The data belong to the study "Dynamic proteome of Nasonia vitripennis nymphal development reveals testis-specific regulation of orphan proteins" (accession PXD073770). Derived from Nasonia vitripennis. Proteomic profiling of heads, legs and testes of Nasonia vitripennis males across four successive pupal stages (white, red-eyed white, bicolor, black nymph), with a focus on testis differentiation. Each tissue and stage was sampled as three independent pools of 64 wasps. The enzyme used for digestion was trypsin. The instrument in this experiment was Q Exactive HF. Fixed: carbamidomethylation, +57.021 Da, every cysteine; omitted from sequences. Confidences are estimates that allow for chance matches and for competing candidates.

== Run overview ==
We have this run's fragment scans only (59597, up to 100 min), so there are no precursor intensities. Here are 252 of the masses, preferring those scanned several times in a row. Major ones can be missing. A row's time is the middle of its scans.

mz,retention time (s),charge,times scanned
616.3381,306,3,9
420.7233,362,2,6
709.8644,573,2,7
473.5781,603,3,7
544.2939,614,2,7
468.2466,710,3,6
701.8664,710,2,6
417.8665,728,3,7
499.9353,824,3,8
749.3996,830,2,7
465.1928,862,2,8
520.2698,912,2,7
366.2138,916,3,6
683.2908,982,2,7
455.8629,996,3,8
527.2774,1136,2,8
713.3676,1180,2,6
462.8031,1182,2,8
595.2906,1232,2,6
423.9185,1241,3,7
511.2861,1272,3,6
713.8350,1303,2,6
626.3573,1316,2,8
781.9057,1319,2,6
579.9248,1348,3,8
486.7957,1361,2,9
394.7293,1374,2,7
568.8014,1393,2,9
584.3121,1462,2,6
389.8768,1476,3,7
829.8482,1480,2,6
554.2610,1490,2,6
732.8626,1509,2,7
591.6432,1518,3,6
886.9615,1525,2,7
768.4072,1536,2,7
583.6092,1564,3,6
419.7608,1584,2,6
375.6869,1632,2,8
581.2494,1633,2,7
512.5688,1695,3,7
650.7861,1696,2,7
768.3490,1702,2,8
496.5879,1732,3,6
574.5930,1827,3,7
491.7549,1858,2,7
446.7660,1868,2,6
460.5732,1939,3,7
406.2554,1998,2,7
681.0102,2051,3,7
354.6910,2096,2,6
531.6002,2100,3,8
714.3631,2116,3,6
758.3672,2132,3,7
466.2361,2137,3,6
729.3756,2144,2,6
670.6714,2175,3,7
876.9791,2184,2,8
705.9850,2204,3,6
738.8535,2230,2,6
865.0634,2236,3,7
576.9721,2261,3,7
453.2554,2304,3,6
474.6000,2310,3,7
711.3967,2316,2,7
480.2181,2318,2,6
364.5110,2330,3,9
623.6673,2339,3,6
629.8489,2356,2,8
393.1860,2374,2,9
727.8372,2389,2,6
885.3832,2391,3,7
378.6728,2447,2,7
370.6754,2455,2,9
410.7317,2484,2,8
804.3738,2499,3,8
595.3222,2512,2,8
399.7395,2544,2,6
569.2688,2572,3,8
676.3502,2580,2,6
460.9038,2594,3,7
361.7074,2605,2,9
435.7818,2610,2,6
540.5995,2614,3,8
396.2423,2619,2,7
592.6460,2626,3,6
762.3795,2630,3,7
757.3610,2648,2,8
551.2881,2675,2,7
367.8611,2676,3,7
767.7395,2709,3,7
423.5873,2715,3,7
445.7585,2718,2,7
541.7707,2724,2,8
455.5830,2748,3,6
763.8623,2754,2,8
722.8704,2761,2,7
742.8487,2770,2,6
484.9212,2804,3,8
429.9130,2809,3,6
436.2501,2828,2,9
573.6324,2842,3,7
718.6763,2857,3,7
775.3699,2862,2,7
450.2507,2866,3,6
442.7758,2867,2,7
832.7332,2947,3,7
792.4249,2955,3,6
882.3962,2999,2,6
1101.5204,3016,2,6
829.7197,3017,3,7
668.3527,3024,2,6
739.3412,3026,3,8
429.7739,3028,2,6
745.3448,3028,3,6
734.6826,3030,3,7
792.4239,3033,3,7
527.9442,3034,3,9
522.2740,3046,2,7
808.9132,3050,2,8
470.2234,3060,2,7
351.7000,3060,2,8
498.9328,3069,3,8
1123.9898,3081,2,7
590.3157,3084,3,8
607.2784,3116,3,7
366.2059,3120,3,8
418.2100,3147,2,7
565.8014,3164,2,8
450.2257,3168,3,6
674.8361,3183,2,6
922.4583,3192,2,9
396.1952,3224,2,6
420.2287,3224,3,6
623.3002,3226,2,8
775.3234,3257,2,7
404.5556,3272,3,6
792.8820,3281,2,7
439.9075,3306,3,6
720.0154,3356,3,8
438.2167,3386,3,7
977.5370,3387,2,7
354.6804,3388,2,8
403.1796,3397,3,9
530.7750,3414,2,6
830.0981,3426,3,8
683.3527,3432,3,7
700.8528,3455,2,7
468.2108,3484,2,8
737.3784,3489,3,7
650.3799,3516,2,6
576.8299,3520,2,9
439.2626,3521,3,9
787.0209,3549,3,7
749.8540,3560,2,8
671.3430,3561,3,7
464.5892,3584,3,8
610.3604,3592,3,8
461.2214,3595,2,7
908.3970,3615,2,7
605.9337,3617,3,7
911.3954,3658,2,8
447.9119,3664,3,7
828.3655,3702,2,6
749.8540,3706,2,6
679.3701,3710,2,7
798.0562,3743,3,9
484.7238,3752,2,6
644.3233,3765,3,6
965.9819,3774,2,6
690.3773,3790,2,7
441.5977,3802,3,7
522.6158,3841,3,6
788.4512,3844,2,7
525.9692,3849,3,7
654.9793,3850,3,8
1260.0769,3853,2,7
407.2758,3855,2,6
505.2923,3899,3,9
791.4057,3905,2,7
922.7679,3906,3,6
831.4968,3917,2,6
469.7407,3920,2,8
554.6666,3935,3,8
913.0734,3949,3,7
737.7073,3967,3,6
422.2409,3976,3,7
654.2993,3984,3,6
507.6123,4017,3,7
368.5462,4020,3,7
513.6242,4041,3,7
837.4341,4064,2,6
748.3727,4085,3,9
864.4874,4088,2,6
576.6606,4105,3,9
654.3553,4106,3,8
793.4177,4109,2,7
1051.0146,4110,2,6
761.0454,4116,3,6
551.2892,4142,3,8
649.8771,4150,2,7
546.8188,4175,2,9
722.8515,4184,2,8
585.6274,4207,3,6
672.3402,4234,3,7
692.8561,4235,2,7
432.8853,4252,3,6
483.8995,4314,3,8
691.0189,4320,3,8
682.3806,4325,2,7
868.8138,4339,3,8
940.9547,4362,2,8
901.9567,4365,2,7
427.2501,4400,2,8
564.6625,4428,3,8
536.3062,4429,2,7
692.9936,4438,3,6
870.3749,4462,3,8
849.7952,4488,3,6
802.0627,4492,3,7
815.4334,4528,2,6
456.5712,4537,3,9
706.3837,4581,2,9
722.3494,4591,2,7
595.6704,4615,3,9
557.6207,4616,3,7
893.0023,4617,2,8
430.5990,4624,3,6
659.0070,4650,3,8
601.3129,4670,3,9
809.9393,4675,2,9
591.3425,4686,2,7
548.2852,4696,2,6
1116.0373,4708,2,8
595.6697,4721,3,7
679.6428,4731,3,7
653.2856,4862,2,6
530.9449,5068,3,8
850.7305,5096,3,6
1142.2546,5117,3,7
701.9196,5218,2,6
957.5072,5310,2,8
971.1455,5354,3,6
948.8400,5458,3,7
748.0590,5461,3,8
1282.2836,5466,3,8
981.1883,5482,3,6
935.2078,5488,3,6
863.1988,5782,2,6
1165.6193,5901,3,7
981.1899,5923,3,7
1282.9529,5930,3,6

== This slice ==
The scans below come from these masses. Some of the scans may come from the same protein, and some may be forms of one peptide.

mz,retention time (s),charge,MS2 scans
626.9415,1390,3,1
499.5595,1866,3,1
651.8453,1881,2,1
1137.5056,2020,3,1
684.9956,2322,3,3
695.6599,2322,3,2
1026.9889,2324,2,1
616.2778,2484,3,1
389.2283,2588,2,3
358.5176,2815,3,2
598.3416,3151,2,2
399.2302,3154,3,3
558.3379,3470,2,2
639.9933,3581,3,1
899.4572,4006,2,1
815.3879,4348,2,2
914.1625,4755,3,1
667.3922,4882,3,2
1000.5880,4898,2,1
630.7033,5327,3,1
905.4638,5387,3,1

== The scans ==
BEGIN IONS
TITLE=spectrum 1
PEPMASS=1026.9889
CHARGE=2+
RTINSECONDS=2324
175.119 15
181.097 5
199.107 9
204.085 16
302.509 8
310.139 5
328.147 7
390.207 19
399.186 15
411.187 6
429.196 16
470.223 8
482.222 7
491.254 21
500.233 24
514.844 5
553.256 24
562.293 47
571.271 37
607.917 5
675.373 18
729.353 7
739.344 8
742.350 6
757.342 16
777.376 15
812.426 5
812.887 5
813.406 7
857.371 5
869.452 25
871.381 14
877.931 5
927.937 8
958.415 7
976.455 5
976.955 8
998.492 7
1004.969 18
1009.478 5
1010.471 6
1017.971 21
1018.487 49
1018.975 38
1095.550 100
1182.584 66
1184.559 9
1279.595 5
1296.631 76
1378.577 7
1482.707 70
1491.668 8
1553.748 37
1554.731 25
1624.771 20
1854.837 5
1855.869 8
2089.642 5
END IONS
Ranking:
- TPTEAAWNSPEGHIATSQR, near certain, 98%
Matched peaks: 175.12 -> y1 | 390.21 -> y3 | 491.25 -> y4 | 562.29 -> y5 | 675.37 -> y6 | 812.43 -> y7 | 869.45 -> y8 | 998.49 -> y9 | 1095.55 -> y10 | 1182.58 -> y11 | 1296.63 -> y12 | 1482.71 -> y13 | 1553.75 -> y14 | 777.38 -> y14 2+ | 1624.77 -> y15 | 812.89 -> y15 2+ | 1854.84 -> y17 | 927.94 -> y17 2+ | 976.46 -> y18 2+ | 199.11 -> b2 | 429.20 -> b4 | 500.23 -> b5 | 571.27 -> b6 | 757.34 -> b7 | 871.38 -> b8 | 958.42 -> b9 | 1378.58 -> b13 | 1491.67 -> b14 | 1279.60 -> y12-NH3 | 181.10 -> b2-H2O | 411.19 -> b4-H2O | 482.22 -> b5-H2O | 553.26 -> b6-H2O | 739.34 -> b7-H2O | 729.35 -> a7 | 1017.97 -> parent-H2O 2+ | 1018.49 -> parent-NH3 2+ | 310.14 -> internal PTE-H2O | 328.15 -> internal PTE | 399.19 -> internal PTEA | 470.22 -> internal PTEAA | 976.96 -> y18 2+ isotope

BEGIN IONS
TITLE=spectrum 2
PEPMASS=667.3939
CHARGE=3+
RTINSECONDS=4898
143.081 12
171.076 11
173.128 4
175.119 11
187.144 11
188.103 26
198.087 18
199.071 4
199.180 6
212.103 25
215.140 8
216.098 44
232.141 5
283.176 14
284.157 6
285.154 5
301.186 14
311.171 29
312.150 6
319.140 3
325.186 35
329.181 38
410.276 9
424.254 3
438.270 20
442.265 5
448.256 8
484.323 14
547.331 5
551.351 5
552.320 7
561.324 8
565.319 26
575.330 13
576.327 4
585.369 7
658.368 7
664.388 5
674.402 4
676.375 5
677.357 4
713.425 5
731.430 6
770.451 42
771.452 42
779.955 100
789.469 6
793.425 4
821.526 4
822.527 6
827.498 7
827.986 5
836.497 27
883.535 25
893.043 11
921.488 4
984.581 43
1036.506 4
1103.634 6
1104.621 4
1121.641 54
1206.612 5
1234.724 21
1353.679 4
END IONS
Ranking:
- NTLLPNILHTIGQTPLVR, near certain, 99%
Matched peaks: 175.12 -> y1 | 484.32 -> y4 | 585.37 -> y5 | 713.43 -> y6 | 770.45 -> y7 | 883.54 -> y8 | 984.58 -> y9 | 1121.64 -> y10 | 561.32 -> y10 2+ | 1234.72 -> y11 | 674.40 -> y12 2+ | 731.43 -> y13 2+ | 779.96 -> y14 2+ | 836.50 -> y15 2+ | 893.04 -> y16 2+ | 216.10 -> b2 | 329.18 -> b3 | 442.27 -> b4 | 1103.63 -> y10-H2O | 1104.62 -> y10-NH3 | 552.32 -> y10-H2O 2+ | 827.50 -> y15-H2O 2+ | 827.99 -> y15-NH3 2+ | 198.09 -> b2-H2O | 199.07 -> b2-NH3 | 311.17 -> b3-H2O | 424.25 -> b4-H2O | 188.10 -> a2 | 301.19 -> a3 | 187.14 -> internal TL-CO | 212.10 -> internal PN | 215.14 -> internal TL | 325.19 -> internal LPN | 438.27 -> internal LLPN | 575.33 -> internal PNILH | 676.38 -> internal PNILHT | 771.45 -> y7 isotope

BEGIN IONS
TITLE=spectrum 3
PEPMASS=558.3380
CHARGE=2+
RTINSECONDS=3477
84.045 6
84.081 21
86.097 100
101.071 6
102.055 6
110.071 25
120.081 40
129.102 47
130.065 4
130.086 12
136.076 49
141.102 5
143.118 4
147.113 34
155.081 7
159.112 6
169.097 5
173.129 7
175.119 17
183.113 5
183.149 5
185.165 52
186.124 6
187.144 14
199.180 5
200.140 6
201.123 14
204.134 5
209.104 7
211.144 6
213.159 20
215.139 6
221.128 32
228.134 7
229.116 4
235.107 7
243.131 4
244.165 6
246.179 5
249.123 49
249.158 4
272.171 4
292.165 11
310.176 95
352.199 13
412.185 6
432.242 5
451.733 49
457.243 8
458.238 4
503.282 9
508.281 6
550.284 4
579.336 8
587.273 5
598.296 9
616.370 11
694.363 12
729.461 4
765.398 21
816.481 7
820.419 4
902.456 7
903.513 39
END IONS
Ranking:
- VLSSLIAGEVK, near certain, 99%
Matched peaks: 147.11 -> y1 | 246.18 -> y2 | 432.24 -> y4 | 503.28 -> y5 | 616.37 -> y6 | 816.48 -> y8 | 903.51 -> y9 | 213.16 -> b2 | 129.10 -> y1-H2O | 130.09 -> y1-NH3 | 185.17 -> a2 | 84.05 -> imm. E-H2O | 84.08 -> imm. K-NH3 | 86.10 -> imm. L/I | 102.06 -> imm. E

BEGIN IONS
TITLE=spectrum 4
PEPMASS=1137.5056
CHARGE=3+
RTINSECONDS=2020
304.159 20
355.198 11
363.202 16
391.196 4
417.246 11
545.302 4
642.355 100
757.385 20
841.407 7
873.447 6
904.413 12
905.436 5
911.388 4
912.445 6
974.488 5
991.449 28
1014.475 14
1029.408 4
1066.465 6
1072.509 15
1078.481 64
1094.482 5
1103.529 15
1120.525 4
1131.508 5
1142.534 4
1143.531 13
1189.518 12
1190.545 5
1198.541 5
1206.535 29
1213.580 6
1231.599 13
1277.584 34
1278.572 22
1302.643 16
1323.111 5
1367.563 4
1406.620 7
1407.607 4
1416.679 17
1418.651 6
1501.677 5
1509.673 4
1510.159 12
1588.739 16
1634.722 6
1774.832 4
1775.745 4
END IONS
Ranking: none found

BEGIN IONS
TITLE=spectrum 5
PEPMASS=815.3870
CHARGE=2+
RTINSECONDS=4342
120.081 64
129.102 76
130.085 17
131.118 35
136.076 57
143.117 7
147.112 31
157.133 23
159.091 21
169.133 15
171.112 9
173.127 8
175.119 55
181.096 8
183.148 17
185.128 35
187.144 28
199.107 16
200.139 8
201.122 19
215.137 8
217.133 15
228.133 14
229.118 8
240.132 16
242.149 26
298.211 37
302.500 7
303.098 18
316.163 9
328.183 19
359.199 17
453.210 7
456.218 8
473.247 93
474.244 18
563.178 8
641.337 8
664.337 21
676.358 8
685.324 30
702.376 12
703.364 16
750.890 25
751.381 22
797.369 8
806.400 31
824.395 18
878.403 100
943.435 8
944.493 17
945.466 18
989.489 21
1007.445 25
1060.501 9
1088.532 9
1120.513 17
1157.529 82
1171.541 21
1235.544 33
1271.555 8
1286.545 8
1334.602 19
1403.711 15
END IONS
Ranking:
- [Acetyl]-MEMELIRPDNPSR, near certain, 99%
Matched peaks: 175.12 -> y1 | 359.20 -> y3 | 473.25 -> y4 | 685.32 -> y6 | 664.34 -> y11 2+ | 303.10 -> b2 | 563.18 -> b4 | 945.47 -> b7 | 1157.53 -> b9 | 1271.56 -> b10 | 456.22 -> y4-NH3 | 824.40 -> y7-NH3 | 806.40 -> parent-H2O 2+

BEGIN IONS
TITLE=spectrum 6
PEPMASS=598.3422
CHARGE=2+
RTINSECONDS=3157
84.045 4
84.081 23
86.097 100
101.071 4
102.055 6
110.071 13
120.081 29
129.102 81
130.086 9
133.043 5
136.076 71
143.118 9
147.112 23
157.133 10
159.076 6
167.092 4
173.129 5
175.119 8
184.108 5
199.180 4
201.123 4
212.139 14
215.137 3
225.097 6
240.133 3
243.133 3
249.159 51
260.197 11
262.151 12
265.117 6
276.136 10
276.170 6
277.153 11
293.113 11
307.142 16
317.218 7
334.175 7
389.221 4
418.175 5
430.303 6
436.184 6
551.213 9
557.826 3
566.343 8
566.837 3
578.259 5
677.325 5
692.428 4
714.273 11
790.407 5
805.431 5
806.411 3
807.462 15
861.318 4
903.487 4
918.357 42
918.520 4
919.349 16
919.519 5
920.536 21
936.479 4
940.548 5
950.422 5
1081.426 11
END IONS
Ranking:
- M[Oxidation]KLDYVLGLK, near certain, 99%
Matched peaks: 147.11 -> y1 | 260.20 -> y2 | 317.22 -> y3 | 430.30 -> y4 | 692.43 -> y6 | 807.46 -> y7 | 920.54 -> y8 | 276.14 -> b2 | 389.22 -> b3 | 936.48 -> b8 | 129.10 -> y1-H2O | 130.09 -> y1-NH3 | 212.14 -> b2-CH4SO | 566.34 -> parent-CH4SO 2+ | 84.08 -> imm. K-NH3 | 86.10 -> imm. L/I | 136.08 -> imm. Y
Another precursor seems to contribute: IYGFYDECK, 2+, precursor 597.76. Ions: 277.15 -> b2 | 307.14 -> y2 | 334.18 -> b3 | 436.18 -> y3 | 551.21 -> y4 | 714.27 -> y5 | 1081.43 -> y8

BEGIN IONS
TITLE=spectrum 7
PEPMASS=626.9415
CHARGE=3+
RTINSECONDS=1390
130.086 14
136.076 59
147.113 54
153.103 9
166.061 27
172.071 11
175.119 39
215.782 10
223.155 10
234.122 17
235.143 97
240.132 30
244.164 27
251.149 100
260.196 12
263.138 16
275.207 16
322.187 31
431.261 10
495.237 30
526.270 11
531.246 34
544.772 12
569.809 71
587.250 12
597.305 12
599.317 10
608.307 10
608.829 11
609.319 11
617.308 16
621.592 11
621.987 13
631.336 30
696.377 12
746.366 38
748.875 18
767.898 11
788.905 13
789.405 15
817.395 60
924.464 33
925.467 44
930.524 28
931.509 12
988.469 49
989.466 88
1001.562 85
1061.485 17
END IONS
Ranking:
- NGSFHQM[Oxidation]PM[Oxidation]ADAEGNIK, near certain, 99%
Matched peaks: 147.11 -> y1 | 260.20 -> y2 | 431.26 -> y4 | 631.34 -> y6 | 746.37 -> y7 | 817.40 -> y8 | 1061.49 -> y10 | 531.25 -> y10 2+ | 172.07 -> b2 | 130.09 -> y1-NH3

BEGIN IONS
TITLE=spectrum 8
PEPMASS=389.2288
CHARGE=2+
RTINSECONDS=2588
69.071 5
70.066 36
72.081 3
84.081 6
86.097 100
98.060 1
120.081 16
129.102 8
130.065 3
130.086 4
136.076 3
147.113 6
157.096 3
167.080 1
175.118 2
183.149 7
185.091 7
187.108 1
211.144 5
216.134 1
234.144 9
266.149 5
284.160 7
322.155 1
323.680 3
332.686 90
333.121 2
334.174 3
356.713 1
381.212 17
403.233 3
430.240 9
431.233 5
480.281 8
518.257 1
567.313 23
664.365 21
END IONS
Ranking:
- IPSVFSK, near certain, 99%
Matched peaks: 147.11 -> y1 | 234.14 -> y2 | 381.21 -> y3 | 480.28 -> y4 | 567.31 -> y5 | 284.16 -> y5 2+ | 664.37 -> y6 | 332.69 -> y6 2+ | 211.14 -> b2 | 129.10 -> y1-H2O | 130.09 -> y1-NH3 | 216.13 -> y2-H2O | 323.68 -> y6-H2O 2+ | 183.15 -> a2 | 157.10 -> internal PS-CO | 167.08 -> internal PS-H2O | 185.09 -> internal PS | 187.11 -> internal SV | 334.17 -> internal SVF | 518.26 -> internal PSVFS | 70.07 -> imm. P | 72.08 -> imm. V | 84.08 -> imm. K-NH3 | 86.10 -> imm. L/I | 120.08 -> imm. F

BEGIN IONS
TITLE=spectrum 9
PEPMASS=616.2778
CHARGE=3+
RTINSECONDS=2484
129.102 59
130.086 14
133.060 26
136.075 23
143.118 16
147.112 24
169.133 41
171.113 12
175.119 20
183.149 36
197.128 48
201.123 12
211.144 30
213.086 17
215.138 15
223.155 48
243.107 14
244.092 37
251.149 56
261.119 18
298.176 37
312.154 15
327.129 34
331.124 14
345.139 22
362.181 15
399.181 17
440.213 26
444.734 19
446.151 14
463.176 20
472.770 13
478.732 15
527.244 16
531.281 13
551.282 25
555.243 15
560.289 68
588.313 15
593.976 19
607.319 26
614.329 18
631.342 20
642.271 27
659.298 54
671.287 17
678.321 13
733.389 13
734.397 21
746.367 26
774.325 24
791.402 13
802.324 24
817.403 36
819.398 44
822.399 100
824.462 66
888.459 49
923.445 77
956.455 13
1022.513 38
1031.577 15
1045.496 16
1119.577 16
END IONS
Compared with scan 7, this peptide measures about 31.99 Da lighter. Recurring here: scan 7's y1, y6, y7 and y8.
Ranking:
- NGSFHQMPMADAEGNIK, very likely, 90%
Matched peaks: 147.11 -> y1 | 631.34 -> y6 | 746.37 -> y7 | 817.40 -> y8 | 1045.50 -> y10 | 671.29 -> b6 | 802.32 -> b7 | 129.10 -> y1-H2O | 130.09 -> y1-NH3
Another precursor seems to contribute: HLEINPDHPIM[Oxidation]ENLR, 3+, precursor 615.31. Ions: 175.12 -> y1 | 251.15 -> b2 | 607.32 -> b5 | 678.32 -> y5 | 791.40 -> y6 | 819.40 -> b7 | 888.46 -> y7 | 956.46 -> b8

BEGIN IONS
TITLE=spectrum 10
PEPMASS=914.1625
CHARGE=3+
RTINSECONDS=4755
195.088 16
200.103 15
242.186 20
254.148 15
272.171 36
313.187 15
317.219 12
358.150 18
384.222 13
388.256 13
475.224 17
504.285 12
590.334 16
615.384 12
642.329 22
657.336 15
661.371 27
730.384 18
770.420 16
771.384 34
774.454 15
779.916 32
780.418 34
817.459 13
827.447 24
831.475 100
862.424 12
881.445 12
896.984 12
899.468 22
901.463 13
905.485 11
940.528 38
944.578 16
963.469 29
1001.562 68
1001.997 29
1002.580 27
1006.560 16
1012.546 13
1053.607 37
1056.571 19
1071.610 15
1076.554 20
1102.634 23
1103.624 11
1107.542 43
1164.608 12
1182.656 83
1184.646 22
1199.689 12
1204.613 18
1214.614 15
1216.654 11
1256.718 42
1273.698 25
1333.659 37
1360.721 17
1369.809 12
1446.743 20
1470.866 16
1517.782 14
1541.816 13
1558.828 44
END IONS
Ranking:
- GILKPGCTLIEPTSGNTGIGLAMAAAVK, near certain, 99%
Matched peaks: 317.22 -> y3 | 388.26 -> y4 | 590.33 -> y6 | 661.37 -> y7 | 774.45 -> y8 | 831.48 -> y9 | 1102.63 -> y12 | 1273.70 -> y14 | 1360.72 -> y15 | 1558.83 -> y17 | 779.92 -> y17 2+ | 827.45 -> b8 | 940.53 -> b9 | 1053.61 -> b10 | 1182.66 -> b11 | 1541.82 -> y17-NH3 | 242.19 -> internal LK | 313.19 -> internal AAAV | 642.33 -> internal PGCTLI | 780.42 -> y17 2+ isotope
Another precursor seems to contribute: GHYTIGKEIVDLVLDR, 2+, precursor 914.50. Ions: 195.09 -> b2 | 358.15 -> b3 | 615.38 -> y5 | 1071.61 -> y9 | 1256.72 -> y11 | 1369.81 -> y12

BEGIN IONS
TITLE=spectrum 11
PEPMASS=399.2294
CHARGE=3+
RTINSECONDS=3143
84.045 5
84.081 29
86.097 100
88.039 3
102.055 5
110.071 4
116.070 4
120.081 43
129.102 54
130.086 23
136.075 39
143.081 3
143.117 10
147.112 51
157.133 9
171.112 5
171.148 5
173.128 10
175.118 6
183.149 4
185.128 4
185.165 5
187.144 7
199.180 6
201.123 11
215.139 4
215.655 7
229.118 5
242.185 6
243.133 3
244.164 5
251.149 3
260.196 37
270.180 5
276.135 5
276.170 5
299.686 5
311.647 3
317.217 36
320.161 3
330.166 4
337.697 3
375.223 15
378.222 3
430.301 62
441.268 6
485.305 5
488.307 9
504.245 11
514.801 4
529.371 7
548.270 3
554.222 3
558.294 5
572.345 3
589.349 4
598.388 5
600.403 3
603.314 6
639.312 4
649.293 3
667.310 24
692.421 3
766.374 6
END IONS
Same neutral mass as scan 6, at another charge and at about the same time. Recurring here: scan 6's b2, y1, y2, y3, y4 and y6.
Ranking:
- M[Oxidation]KLDYVLGLK, near certain, 99%
Matched peaks: 147.11 -> y1 | 260.20 -> y2 | 317.22 -> y3 | 430.30 -> y4 | 215.66 -> y4 2+ | 529.37 -> y5 | 692.42 -> y6 | 276.14 -> b2 | 504.25 -> b4 | 667.31 -> b5 | 766.37 -> b6 | 129.10 -> y1-H2O | 130.09 -> y1-NH3 | 242.19 -> y2-H2O | 603.31 -> b5-CH4SO | 649.29 -> b5-H2O | 639.31 -> a5 | 143.12 -> internal LG-CO | 171.11 -> internal LG | 201.12 -> internal LD-CO | 229.12 -> internal LD | 270.18 -> internal VLG | 84.08 -> imm. K-NH3 | 86.10 -> imm. L/I | 88.04 -> imm. D | 136.08 -> imm. Y

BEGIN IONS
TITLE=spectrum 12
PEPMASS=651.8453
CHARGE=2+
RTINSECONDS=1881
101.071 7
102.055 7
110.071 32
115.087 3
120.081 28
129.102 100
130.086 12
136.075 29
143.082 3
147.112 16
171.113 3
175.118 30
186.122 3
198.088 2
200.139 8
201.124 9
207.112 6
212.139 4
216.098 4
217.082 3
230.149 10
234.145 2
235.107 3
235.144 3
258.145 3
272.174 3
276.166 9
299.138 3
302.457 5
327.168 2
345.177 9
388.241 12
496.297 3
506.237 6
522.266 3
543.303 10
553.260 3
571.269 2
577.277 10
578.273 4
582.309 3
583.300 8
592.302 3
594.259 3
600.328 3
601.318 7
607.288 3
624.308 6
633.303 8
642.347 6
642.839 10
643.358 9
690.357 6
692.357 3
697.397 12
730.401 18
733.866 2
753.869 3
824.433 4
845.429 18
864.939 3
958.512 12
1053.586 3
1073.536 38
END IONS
Ranking:
- TKDIDSFHLAR, near certain, 99%
Matched peaks: 175.12 -> y1 | 496.30 -> y4 | 643.36 -> y5 | 730.40 -> y6 | 845.43 -> y7 | 958.51 -> y8 | 1073.54 -> y9 | 601.32 -> y10 2+ | 230.15 -> b2 | 345.18 -> b3 | 212.14 -> b2-H2O | 327.17 -> b3-H2O | 642.84 -> parent-H2O 2+ | 110.07 -> imm. H | 120.08 -> imm. F

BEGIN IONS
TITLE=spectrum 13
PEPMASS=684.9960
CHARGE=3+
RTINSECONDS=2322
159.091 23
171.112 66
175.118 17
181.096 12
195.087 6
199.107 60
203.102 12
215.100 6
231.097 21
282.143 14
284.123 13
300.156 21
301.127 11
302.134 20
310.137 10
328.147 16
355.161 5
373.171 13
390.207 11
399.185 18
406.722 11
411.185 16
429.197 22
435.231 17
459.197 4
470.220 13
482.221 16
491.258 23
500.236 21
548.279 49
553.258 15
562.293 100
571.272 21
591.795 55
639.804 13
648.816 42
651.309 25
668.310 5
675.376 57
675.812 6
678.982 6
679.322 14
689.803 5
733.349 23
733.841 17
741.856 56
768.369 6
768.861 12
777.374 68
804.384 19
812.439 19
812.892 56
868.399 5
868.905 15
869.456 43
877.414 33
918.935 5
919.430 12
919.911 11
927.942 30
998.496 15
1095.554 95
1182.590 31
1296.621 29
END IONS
The same neutral mass as scan 1, in a different charge state and at about the same time. Shared peaks include scan 1's y8, y9, y10, y11, y12, y14 2+, y15 2+ and y17 2+.
Ranking:
- TPTEAAWNSPEGHIATSQR, near certain, 99%
Matched peaks: 175.12 -> y1 | 390.21 -> y3 | 491.26 -> y4 | 562.29 -> y5 | 675.38 -> y6 | 812.44 -> y7 | 406.72 -> y7 2+ | 869.46 -> y8 | 435.23 -> y8 2+ | 998.50 -> y9 | 1095.55 -> y10 | 548.28 -> y10 2+ | 1182.59 -> y11 | 591.80 -> y11 2+ | 1296.62 -> y12 | 648.82 -> y12 2+ | 741.86 -> y13 2+ | 777.37 -> y14 2+ | 812.89 -> y15 2+ | 877.41 -> y16 2+ | 927.94 -> y17 2+ | 651.31 -> y18 3+ | 199.11 -> b2 | 300.16 -> b3 | 429.20 -> b4 | 500.24 -> b5 | 571.27 -> b6 | 689.80 -> b13 2+ | 639.80 -> y12-H2O 2+ | 733.35 -> y13-NH3 2+ | 768.37 -> y14-H2O 2+ | 768.86 -> y14-NH3 2+ | 804.38 -> y15-NH3 2+ | 868.91 -> y16-NH3 2+ | 918.94 -> y17-H2O 2+ | 919.43 -> y17-NH3 2+ | 181.10 -> b2-H2O | 282.14 -> b3-H2O | 411.19 -> b4-H2O | 482.22 -> b5-H2O | 553.26 -> b6-H2O | 171.11 -> a2 | 679.32 -> parent-NH3 3+ | 195.09 -> internal GH | 203.10 -> internal TE-CO | 231.10 -> internal TE | 284.12 -> internal PEG | 301.13 -> internal WN | 302.13 -> internal TEA | 310.14 -> internal PTE-H2O | 328.15 -> internal PTE | 373.17 -> internal TEAA | 399.19 -> internal PTEA | 459.20 -> internal AWNS | 470.22 -> internal PTEAA | 159.09 -> imm. W

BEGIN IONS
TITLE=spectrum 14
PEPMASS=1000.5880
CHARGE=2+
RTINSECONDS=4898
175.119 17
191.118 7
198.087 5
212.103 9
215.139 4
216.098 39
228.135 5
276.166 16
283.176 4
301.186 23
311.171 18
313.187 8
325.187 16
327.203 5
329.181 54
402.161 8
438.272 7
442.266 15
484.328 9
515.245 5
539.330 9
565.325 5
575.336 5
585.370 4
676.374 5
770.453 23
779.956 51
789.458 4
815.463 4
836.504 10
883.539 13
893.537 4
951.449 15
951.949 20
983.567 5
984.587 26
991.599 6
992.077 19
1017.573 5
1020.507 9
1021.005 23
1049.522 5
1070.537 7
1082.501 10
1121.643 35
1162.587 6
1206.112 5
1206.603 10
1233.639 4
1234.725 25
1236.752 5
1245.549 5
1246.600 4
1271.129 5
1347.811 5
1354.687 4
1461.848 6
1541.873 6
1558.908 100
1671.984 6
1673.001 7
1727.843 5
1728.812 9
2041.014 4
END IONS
Same neutral mass as scan 2, in a different charge state and at about the same time. Recurring here: that scan's y5, y7, y8, y9, y10, y11, y14 2+ and y15 2+.
Ranking:
- NTLLPNILHTIGQTPLVR, near certain, 99%
Matched peaks: 175.12 -> y1 | 484.33 -> y4 | 585.37 -> y5 | 770.45 -> y7 | 883.54 -> y8 | 984.59 -> y9 | 1121.64 -> y10 | 1234.73 -> y11 | 1347.81 -> y12 | 1461.85 -> y13 | 1558.91 -> y14 | 779.96 -> y14 2+ | 1671.98 -> y15 | 836.50 -> y15 2+ | 216.10 -> b2 | 329.18 -> b3 | 442.27 -> b4 | 1541.87 -> y14-NH3 | 198.09 -> b2-H2O | 311.17 -> b3-H2O | 301.19 -> a3 | 992.08 -> parent-NH3 2+ | 212.10 -> internal PN | 215.14 -> internal TL | 228.14 -> internal NI | 325.19 -> internal LPN | 438.27 -> internal LLPN | 676.37 -> internal PNILHT | 1673.00 -> y15 isotope

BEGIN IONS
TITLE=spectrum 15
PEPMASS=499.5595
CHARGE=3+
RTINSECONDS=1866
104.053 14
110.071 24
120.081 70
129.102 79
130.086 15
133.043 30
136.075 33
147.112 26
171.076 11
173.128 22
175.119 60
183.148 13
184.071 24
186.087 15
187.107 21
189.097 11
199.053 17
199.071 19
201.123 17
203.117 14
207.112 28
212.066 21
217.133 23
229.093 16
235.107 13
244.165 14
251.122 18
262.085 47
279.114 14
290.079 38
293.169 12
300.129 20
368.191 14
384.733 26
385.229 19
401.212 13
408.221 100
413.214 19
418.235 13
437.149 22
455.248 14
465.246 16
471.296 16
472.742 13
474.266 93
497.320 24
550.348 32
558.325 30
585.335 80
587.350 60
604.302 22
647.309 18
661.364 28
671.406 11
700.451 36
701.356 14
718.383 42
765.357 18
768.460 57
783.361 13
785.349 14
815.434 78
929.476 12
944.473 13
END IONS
Ranking:
- CEFMNPGGSVKDR, near certain, 99%
Matched peaks: 175.12 -> y1 | 418.24 -> y3 | 661.36 -> y6 | 718.38 -> y7 | 815.43 -> y8 | 408.22 -> y8 2+ | 929.48 -> y9 | 465.25 -> y9 2+ | 604.30 -> y11 2+ | 290.08 -> b2 | 437.15 -> b3 | 401.21 -> y3-NH3 | 701.36 -> y7-NH3 | 133.04 -> a1 | 262.09 -> a2 | 104.05 -> imm. M | 120.08 -> imm. F
Another precursor seems to contribute: GGGQIIPTTR, 2+, precursor 500.28. Ions: 300.13 -> b4 | 413.21 -> b5 | 474.27 -> y4 | 587.35 -> y5

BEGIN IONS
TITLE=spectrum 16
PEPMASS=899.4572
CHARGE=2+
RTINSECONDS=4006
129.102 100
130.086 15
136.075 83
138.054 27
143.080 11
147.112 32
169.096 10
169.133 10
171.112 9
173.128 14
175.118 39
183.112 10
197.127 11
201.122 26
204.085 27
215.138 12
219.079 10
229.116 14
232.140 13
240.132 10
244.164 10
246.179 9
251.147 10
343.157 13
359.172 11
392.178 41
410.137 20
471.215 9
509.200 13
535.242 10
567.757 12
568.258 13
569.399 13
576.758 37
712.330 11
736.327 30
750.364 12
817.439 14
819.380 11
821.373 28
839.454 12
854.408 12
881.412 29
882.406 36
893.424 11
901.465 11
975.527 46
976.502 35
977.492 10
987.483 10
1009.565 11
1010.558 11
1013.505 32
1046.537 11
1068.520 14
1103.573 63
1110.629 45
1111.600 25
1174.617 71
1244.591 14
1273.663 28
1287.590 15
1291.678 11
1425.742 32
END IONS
Ranking:
- IDYMVAGAGTGGTISGIGR with an M+2 precursor, near certain, 99%
Matched peaks: 175.12 -> y1 | 232.14 -> y2 | 817.44 -> y9 | 975.53 -> y11 | 1046.54 -> y12 | 1103.57 -> y13 | 1174.62 -> y14 | 1273.66 -> y15 | 229.12 -> b2 | 392.18 -> b3 | 750.36 -> b7 | 821.37 -> b8 | 901.47 -> y10-NH3 | 201.12 -> a2 | 359.17 -> internal MVAG | 410.14 -> internal DYM | 509.20 -> internal DYMV | 136.08 -> imm. Y

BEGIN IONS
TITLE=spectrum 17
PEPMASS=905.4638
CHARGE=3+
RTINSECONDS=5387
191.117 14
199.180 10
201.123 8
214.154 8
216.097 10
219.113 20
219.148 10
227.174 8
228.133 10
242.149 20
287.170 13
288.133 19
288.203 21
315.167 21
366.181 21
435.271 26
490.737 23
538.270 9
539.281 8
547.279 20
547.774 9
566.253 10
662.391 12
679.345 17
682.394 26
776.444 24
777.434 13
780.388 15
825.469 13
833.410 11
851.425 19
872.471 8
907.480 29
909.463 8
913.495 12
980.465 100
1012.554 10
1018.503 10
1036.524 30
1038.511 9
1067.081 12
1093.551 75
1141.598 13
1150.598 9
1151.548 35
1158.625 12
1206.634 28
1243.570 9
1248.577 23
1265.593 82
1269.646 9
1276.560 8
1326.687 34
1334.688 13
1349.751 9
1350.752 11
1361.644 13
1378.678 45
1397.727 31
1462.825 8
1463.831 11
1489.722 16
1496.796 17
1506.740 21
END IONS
Ranking: no confident match

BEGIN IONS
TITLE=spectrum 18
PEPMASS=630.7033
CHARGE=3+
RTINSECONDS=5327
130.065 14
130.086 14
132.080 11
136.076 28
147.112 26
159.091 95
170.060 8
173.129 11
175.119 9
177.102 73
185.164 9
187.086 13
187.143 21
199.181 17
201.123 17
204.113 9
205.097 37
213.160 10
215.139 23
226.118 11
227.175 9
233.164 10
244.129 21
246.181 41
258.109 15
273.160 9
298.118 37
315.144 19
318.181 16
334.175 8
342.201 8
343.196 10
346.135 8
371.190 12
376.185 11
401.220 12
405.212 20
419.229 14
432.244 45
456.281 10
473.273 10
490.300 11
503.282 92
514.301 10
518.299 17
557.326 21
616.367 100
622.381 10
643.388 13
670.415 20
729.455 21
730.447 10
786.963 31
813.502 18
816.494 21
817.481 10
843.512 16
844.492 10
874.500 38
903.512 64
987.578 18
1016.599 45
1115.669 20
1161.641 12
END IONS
Compared with scan 3, this peptide measures about 774.43 Da heavier. Shared peaks include scan 3's y1, y2, y4, y5, y6 and y9. Moved by the same mass: scan 3's b2 to 987.58 (b9 here).
Ranking:
- GFITLDKVLSSLIAGEVK, near certain, 99%
Matched peaks: 147.11 -> y1 | 246.18 -> y2 | 432.24 -> y4 | 503.28 -> y5 | 616.37 -> y6 | 729.46 -> y7 | 903.51 -> y9 | 1016.60 -> y10 | 1115.67 -> y11 | 622.38 -> y12 2+ | 786.96 -> y15 2+ | 843.51 -> y16 2+ | 205.10 -> b2 | 318.18 -> b3 | 419.23 -> b4 | 874.50 -> b8 | 987.58 -> b9 | 1161.64 -> b11 | 130.09 -> y1-NH3 | 187.09 -> b2-H2O | 401.22 -> b4-H2O | 514.30 -> b5-H2O | 177.10 -> a2 | 173.13 -> internal LS-CO | 185.16 -> internal VL-CO | 187.14 -> internal IT-CO | 199.18 -> internal LI-CO | 201.12 -> internal LS | 213.16 -> internal VL | 215.14 -> internal IT | 227.18 -> internal LI | 244.13 -> internal DK | 258.11 -> internal AGE | 343.20 -> internal DKV | 371.19 -> internal IAGE | 456.28 -> internal LDKV

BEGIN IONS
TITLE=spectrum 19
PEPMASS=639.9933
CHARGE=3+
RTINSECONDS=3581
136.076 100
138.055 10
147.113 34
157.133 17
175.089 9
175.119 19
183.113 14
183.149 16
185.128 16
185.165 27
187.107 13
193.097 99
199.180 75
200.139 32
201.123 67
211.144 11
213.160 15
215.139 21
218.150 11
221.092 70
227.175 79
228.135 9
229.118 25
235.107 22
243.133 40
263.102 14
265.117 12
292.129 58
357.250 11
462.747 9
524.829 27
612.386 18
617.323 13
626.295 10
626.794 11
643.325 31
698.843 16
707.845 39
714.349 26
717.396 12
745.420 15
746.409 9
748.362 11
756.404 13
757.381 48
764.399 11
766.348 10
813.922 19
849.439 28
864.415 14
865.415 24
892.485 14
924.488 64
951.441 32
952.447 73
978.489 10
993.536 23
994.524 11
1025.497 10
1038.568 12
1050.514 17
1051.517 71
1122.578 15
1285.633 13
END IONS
Ranking:
- GYALVEYETFKEAQAAK, near certain, 99%
Matched peaks: 147.11 -> y1 | 218.15 -> y2 | 617.32 -> y6 | 745.42 -> y7 | 892.49 -> y8 | 993.54 -> y9 | 1122.58 -> y10 | 1285.63 -> y11 | 643.33 -> y11 2+ | 707.85 -> y12 2+ | 757.38 -> y13 2+ | 813.92 -> y14 2+ | 849.44 -> y15 2+ | 221.09 -> b2 | 292.13 -> b3 | 200.14 -> y2-H2O | 201.12 -> y2-NH3 | 698.84 -> y12-H2O 2+ | 193.10 -> a2 | 157.13 -> internal AL-CO | 185.13 -> internal AL | 185.17 -> internal LV-CO | 213.16 -> internal LV | 229.12 -> internal VE | 235.11 -> internal YA | 136.08 -> imm. Y

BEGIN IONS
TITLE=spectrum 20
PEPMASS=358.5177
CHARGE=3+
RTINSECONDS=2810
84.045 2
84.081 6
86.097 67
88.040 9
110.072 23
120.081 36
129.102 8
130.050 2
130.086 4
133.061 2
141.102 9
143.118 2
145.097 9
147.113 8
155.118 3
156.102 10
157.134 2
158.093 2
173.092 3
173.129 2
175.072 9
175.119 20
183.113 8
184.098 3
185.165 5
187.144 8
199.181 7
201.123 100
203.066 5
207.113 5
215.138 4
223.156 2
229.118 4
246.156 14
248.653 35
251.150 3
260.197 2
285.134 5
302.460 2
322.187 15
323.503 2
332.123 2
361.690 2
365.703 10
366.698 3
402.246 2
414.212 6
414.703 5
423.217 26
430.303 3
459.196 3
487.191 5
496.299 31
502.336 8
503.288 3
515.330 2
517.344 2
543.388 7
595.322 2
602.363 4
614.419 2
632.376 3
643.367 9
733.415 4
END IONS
Relative to scan 12, the neutral mass is about 229.14 Da lighter. The peaks in common include scan 12's y1, y4 and y5.
Ranking:
- DIDSFHLAR, near certain, 99%
Matched peaks: 175.12 -> y1 | 246.16 -> y2 | 496.30 -> y4 | 248.65 -> y4 2+ | 643.37 -> y5 | 322.19 -> y5 2+ | 365.70 -> y6 2+ | 423.22 -> y7 2+ | 229.12 -> b2 | 158.09 -> y1-NH3 | 414.21 -> y7-H2O 2+ | 88.04 -> a1 | 201.12 -> a2 | 175.07 -> internal DS-CO | 203.07 -> internal DS | 223.16 -> internal HL-CO | 251.15 -> internal HL | 285.13 -> internal FH | 487.19 -> internal DSFH | 86.10 -> imm. L/I | 110.07 -> imm. H | 120.08 -> imm. F

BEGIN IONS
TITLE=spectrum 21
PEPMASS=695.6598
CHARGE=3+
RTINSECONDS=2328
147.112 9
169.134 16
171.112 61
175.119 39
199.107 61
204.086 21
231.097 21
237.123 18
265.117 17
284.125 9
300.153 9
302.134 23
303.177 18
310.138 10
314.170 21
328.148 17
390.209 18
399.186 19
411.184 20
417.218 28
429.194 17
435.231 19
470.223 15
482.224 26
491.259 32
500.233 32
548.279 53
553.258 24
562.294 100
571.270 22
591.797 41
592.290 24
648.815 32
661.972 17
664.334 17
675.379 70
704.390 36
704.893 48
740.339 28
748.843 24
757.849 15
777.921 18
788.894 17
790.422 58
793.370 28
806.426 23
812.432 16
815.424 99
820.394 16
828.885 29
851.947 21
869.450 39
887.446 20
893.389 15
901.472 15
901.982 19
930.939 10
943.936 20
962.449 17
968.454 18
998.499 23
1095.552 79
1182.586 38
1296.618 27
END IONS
Against scan 13, the neutral mass is about 31.99 Da heavier. Shared peaks include that scan's y8 2+, y9, y10, y10 2+, y11, y11 2+, y12 and y12 2+. Shifted by that mass, divided by the ion's charge: that scan's y13 2+ to 757.85, y14 2+ to 793.37, y15 2+ to 828.89, y17 2+ to 943.94, y18 3+ to 661.97.
Ranking:
- TPTEAAW[Dioxidation]NSPEGHIATSQR, very likely, 90%
Matched peaks: 175.12 -> y1 | 303.18 -> y2 | 390.21 -> y3 | 491.26 -> y4 | 562.29 -> y5 | 675.38 -> y6 | 812.43 -> y7 | 869.45 -> y8 | 435.23 -> y8 2+ | 998.50 -> y9 | 1095.55 -> y10 | 548.28 -> y10 2+ | 1182.59 -> y11 | 591.80 -> y11 2+ | 1296.62 -> y12 | 648.82 -> y12 2+ | 757.85 -> y13 2+ | 793.37 -> y14 2+ | 828.89 -> y15 2+ | 943.94 -> y17 2+ | 661.97 -> y18 3+ | 199.11 -> b2 | 300.15 -> b3 | 429.19 -> b4 | 500.23 -> b5 | 571.27 -> b6 | 237.12 -> y4-H2O 2+ | 748.84 -> y13-H2O 2+ | 411.18 -> b4-H2O | 482.22 -> b5-H2O | 553.26 -> b6-H2O | 171.11 -> a2 | 231.10 -> internal TE | 284.13 -> internal PEG | 302.13 -> internal TEA | 310.14 -> internal PTE-H2O | 328.15 -> internal PTE | 399.19 -> internal PTEA | 470.22 -> internal PTEAA

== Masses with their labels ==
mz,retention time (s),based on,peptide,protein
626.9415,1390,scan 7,NGSFHQM[Oxidation]PM[Oxidation]ADAEGNIK,Cystathionine beta-synthase (A0A7M7GAW2)
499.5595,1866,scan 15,CEFMNPGGSVKDR,Cystathionine beta-synthase (A0A7M7GAW2)
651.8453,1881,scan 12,TKDIDSFHLAR,Cystathionine beta-synthase (A0A7M7GAW2)
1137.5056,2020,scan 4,unlabelled,-
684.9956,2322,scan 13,TPTEAAWNSPEGHIATSQR,Cystathionine beta-synthase (A0A7M7GAW2)
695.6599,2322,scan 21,TPTEAAW[Dioxidation]NSPEGHIATSQR,Cystathionine beta-synthase (A0A7M7GAW2)
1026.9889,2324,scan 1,TPTEAAWNSPEGHIATSQR,Cystathionine beta-synthase (A0A7M7GAW2)
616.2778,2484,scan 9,NGSFHQMPMADAEGNIK,Cystathionine beta-synthase (A0A7M7GAW2)
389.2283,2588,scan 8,IPSVFSK,Small ribosomal subunit protein uS4 (A0A7M7G9P8)
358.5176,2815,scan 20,DIDSFHLAR,Cystathionine beta-synthase (A0A7M7GAW2)
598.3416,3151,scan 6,M[Oxidation]KLDYVLGLK,Small ribosomal subunit protein uS4 (A0A7M7G9P8)
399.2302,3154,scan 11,M[Oxidation]KLDYVLGLK,Small ribosomal subunit protein uS4 (A0A7M7G9P8)
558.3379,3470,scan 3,VLSSLIAGEVK,Cystathionine beta-synthase (A0A7M7GAW2)
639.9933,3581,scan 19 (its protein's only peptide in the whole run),GYALVEYETFKEAQAAK,RNA-binding protein 8A (A0A7M7LM79) (rests on one peptide)
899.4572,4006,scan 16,IDYMVAGAGTGGTISGIGR with an M+2 precursor,Cystathionine beta-synthase (A0A7M7GAW2)
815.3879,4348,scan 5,[Acetyl]-MEMELIRPDNPSR,Cystathionine beta-synthase (A0A7M7GAW2)
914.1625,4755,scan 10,GILKPGCTLIEPTSGNTGIGLAMAAAVK,Cystathionine beta-synthase (A0A7M7GAW2)
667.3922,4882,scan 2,NTLLPNILHTIGQTPLVR,Cystathionine beta-synthase (A0A7M7GAW2)
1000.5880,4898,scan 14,NTLLPNILHTIGQTPLVR,Cystathionine beta-synthase (A0A7M7GAW2)
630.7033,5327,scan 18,GFITLDKVLSSLIAGEVK,Cystathionine beta-synthase (A0A7M7GAW2)
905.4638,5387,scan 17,unlabelled,-

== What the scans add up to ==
- Scans 1, 2, 3, 5, 7, 9, 10, 12, 13, 14, 15, 16, 18, 20 and 21: 11 peptides of Cystathionine beta-synthase (100115316, A0A7M7GAW2). These scans cover residues 1-13, 35-52, 70-82, 95-122, 152-170, 209-227, 287-297 and 401-435 of its 499 residues.
- Scans 6, 8 and 11: 2 peptides of Small ribosomal subunit protein uS4 (100115465, A0A7M7G9P8). These scans cover residues 6-12 and 93-102 of its 193 residues.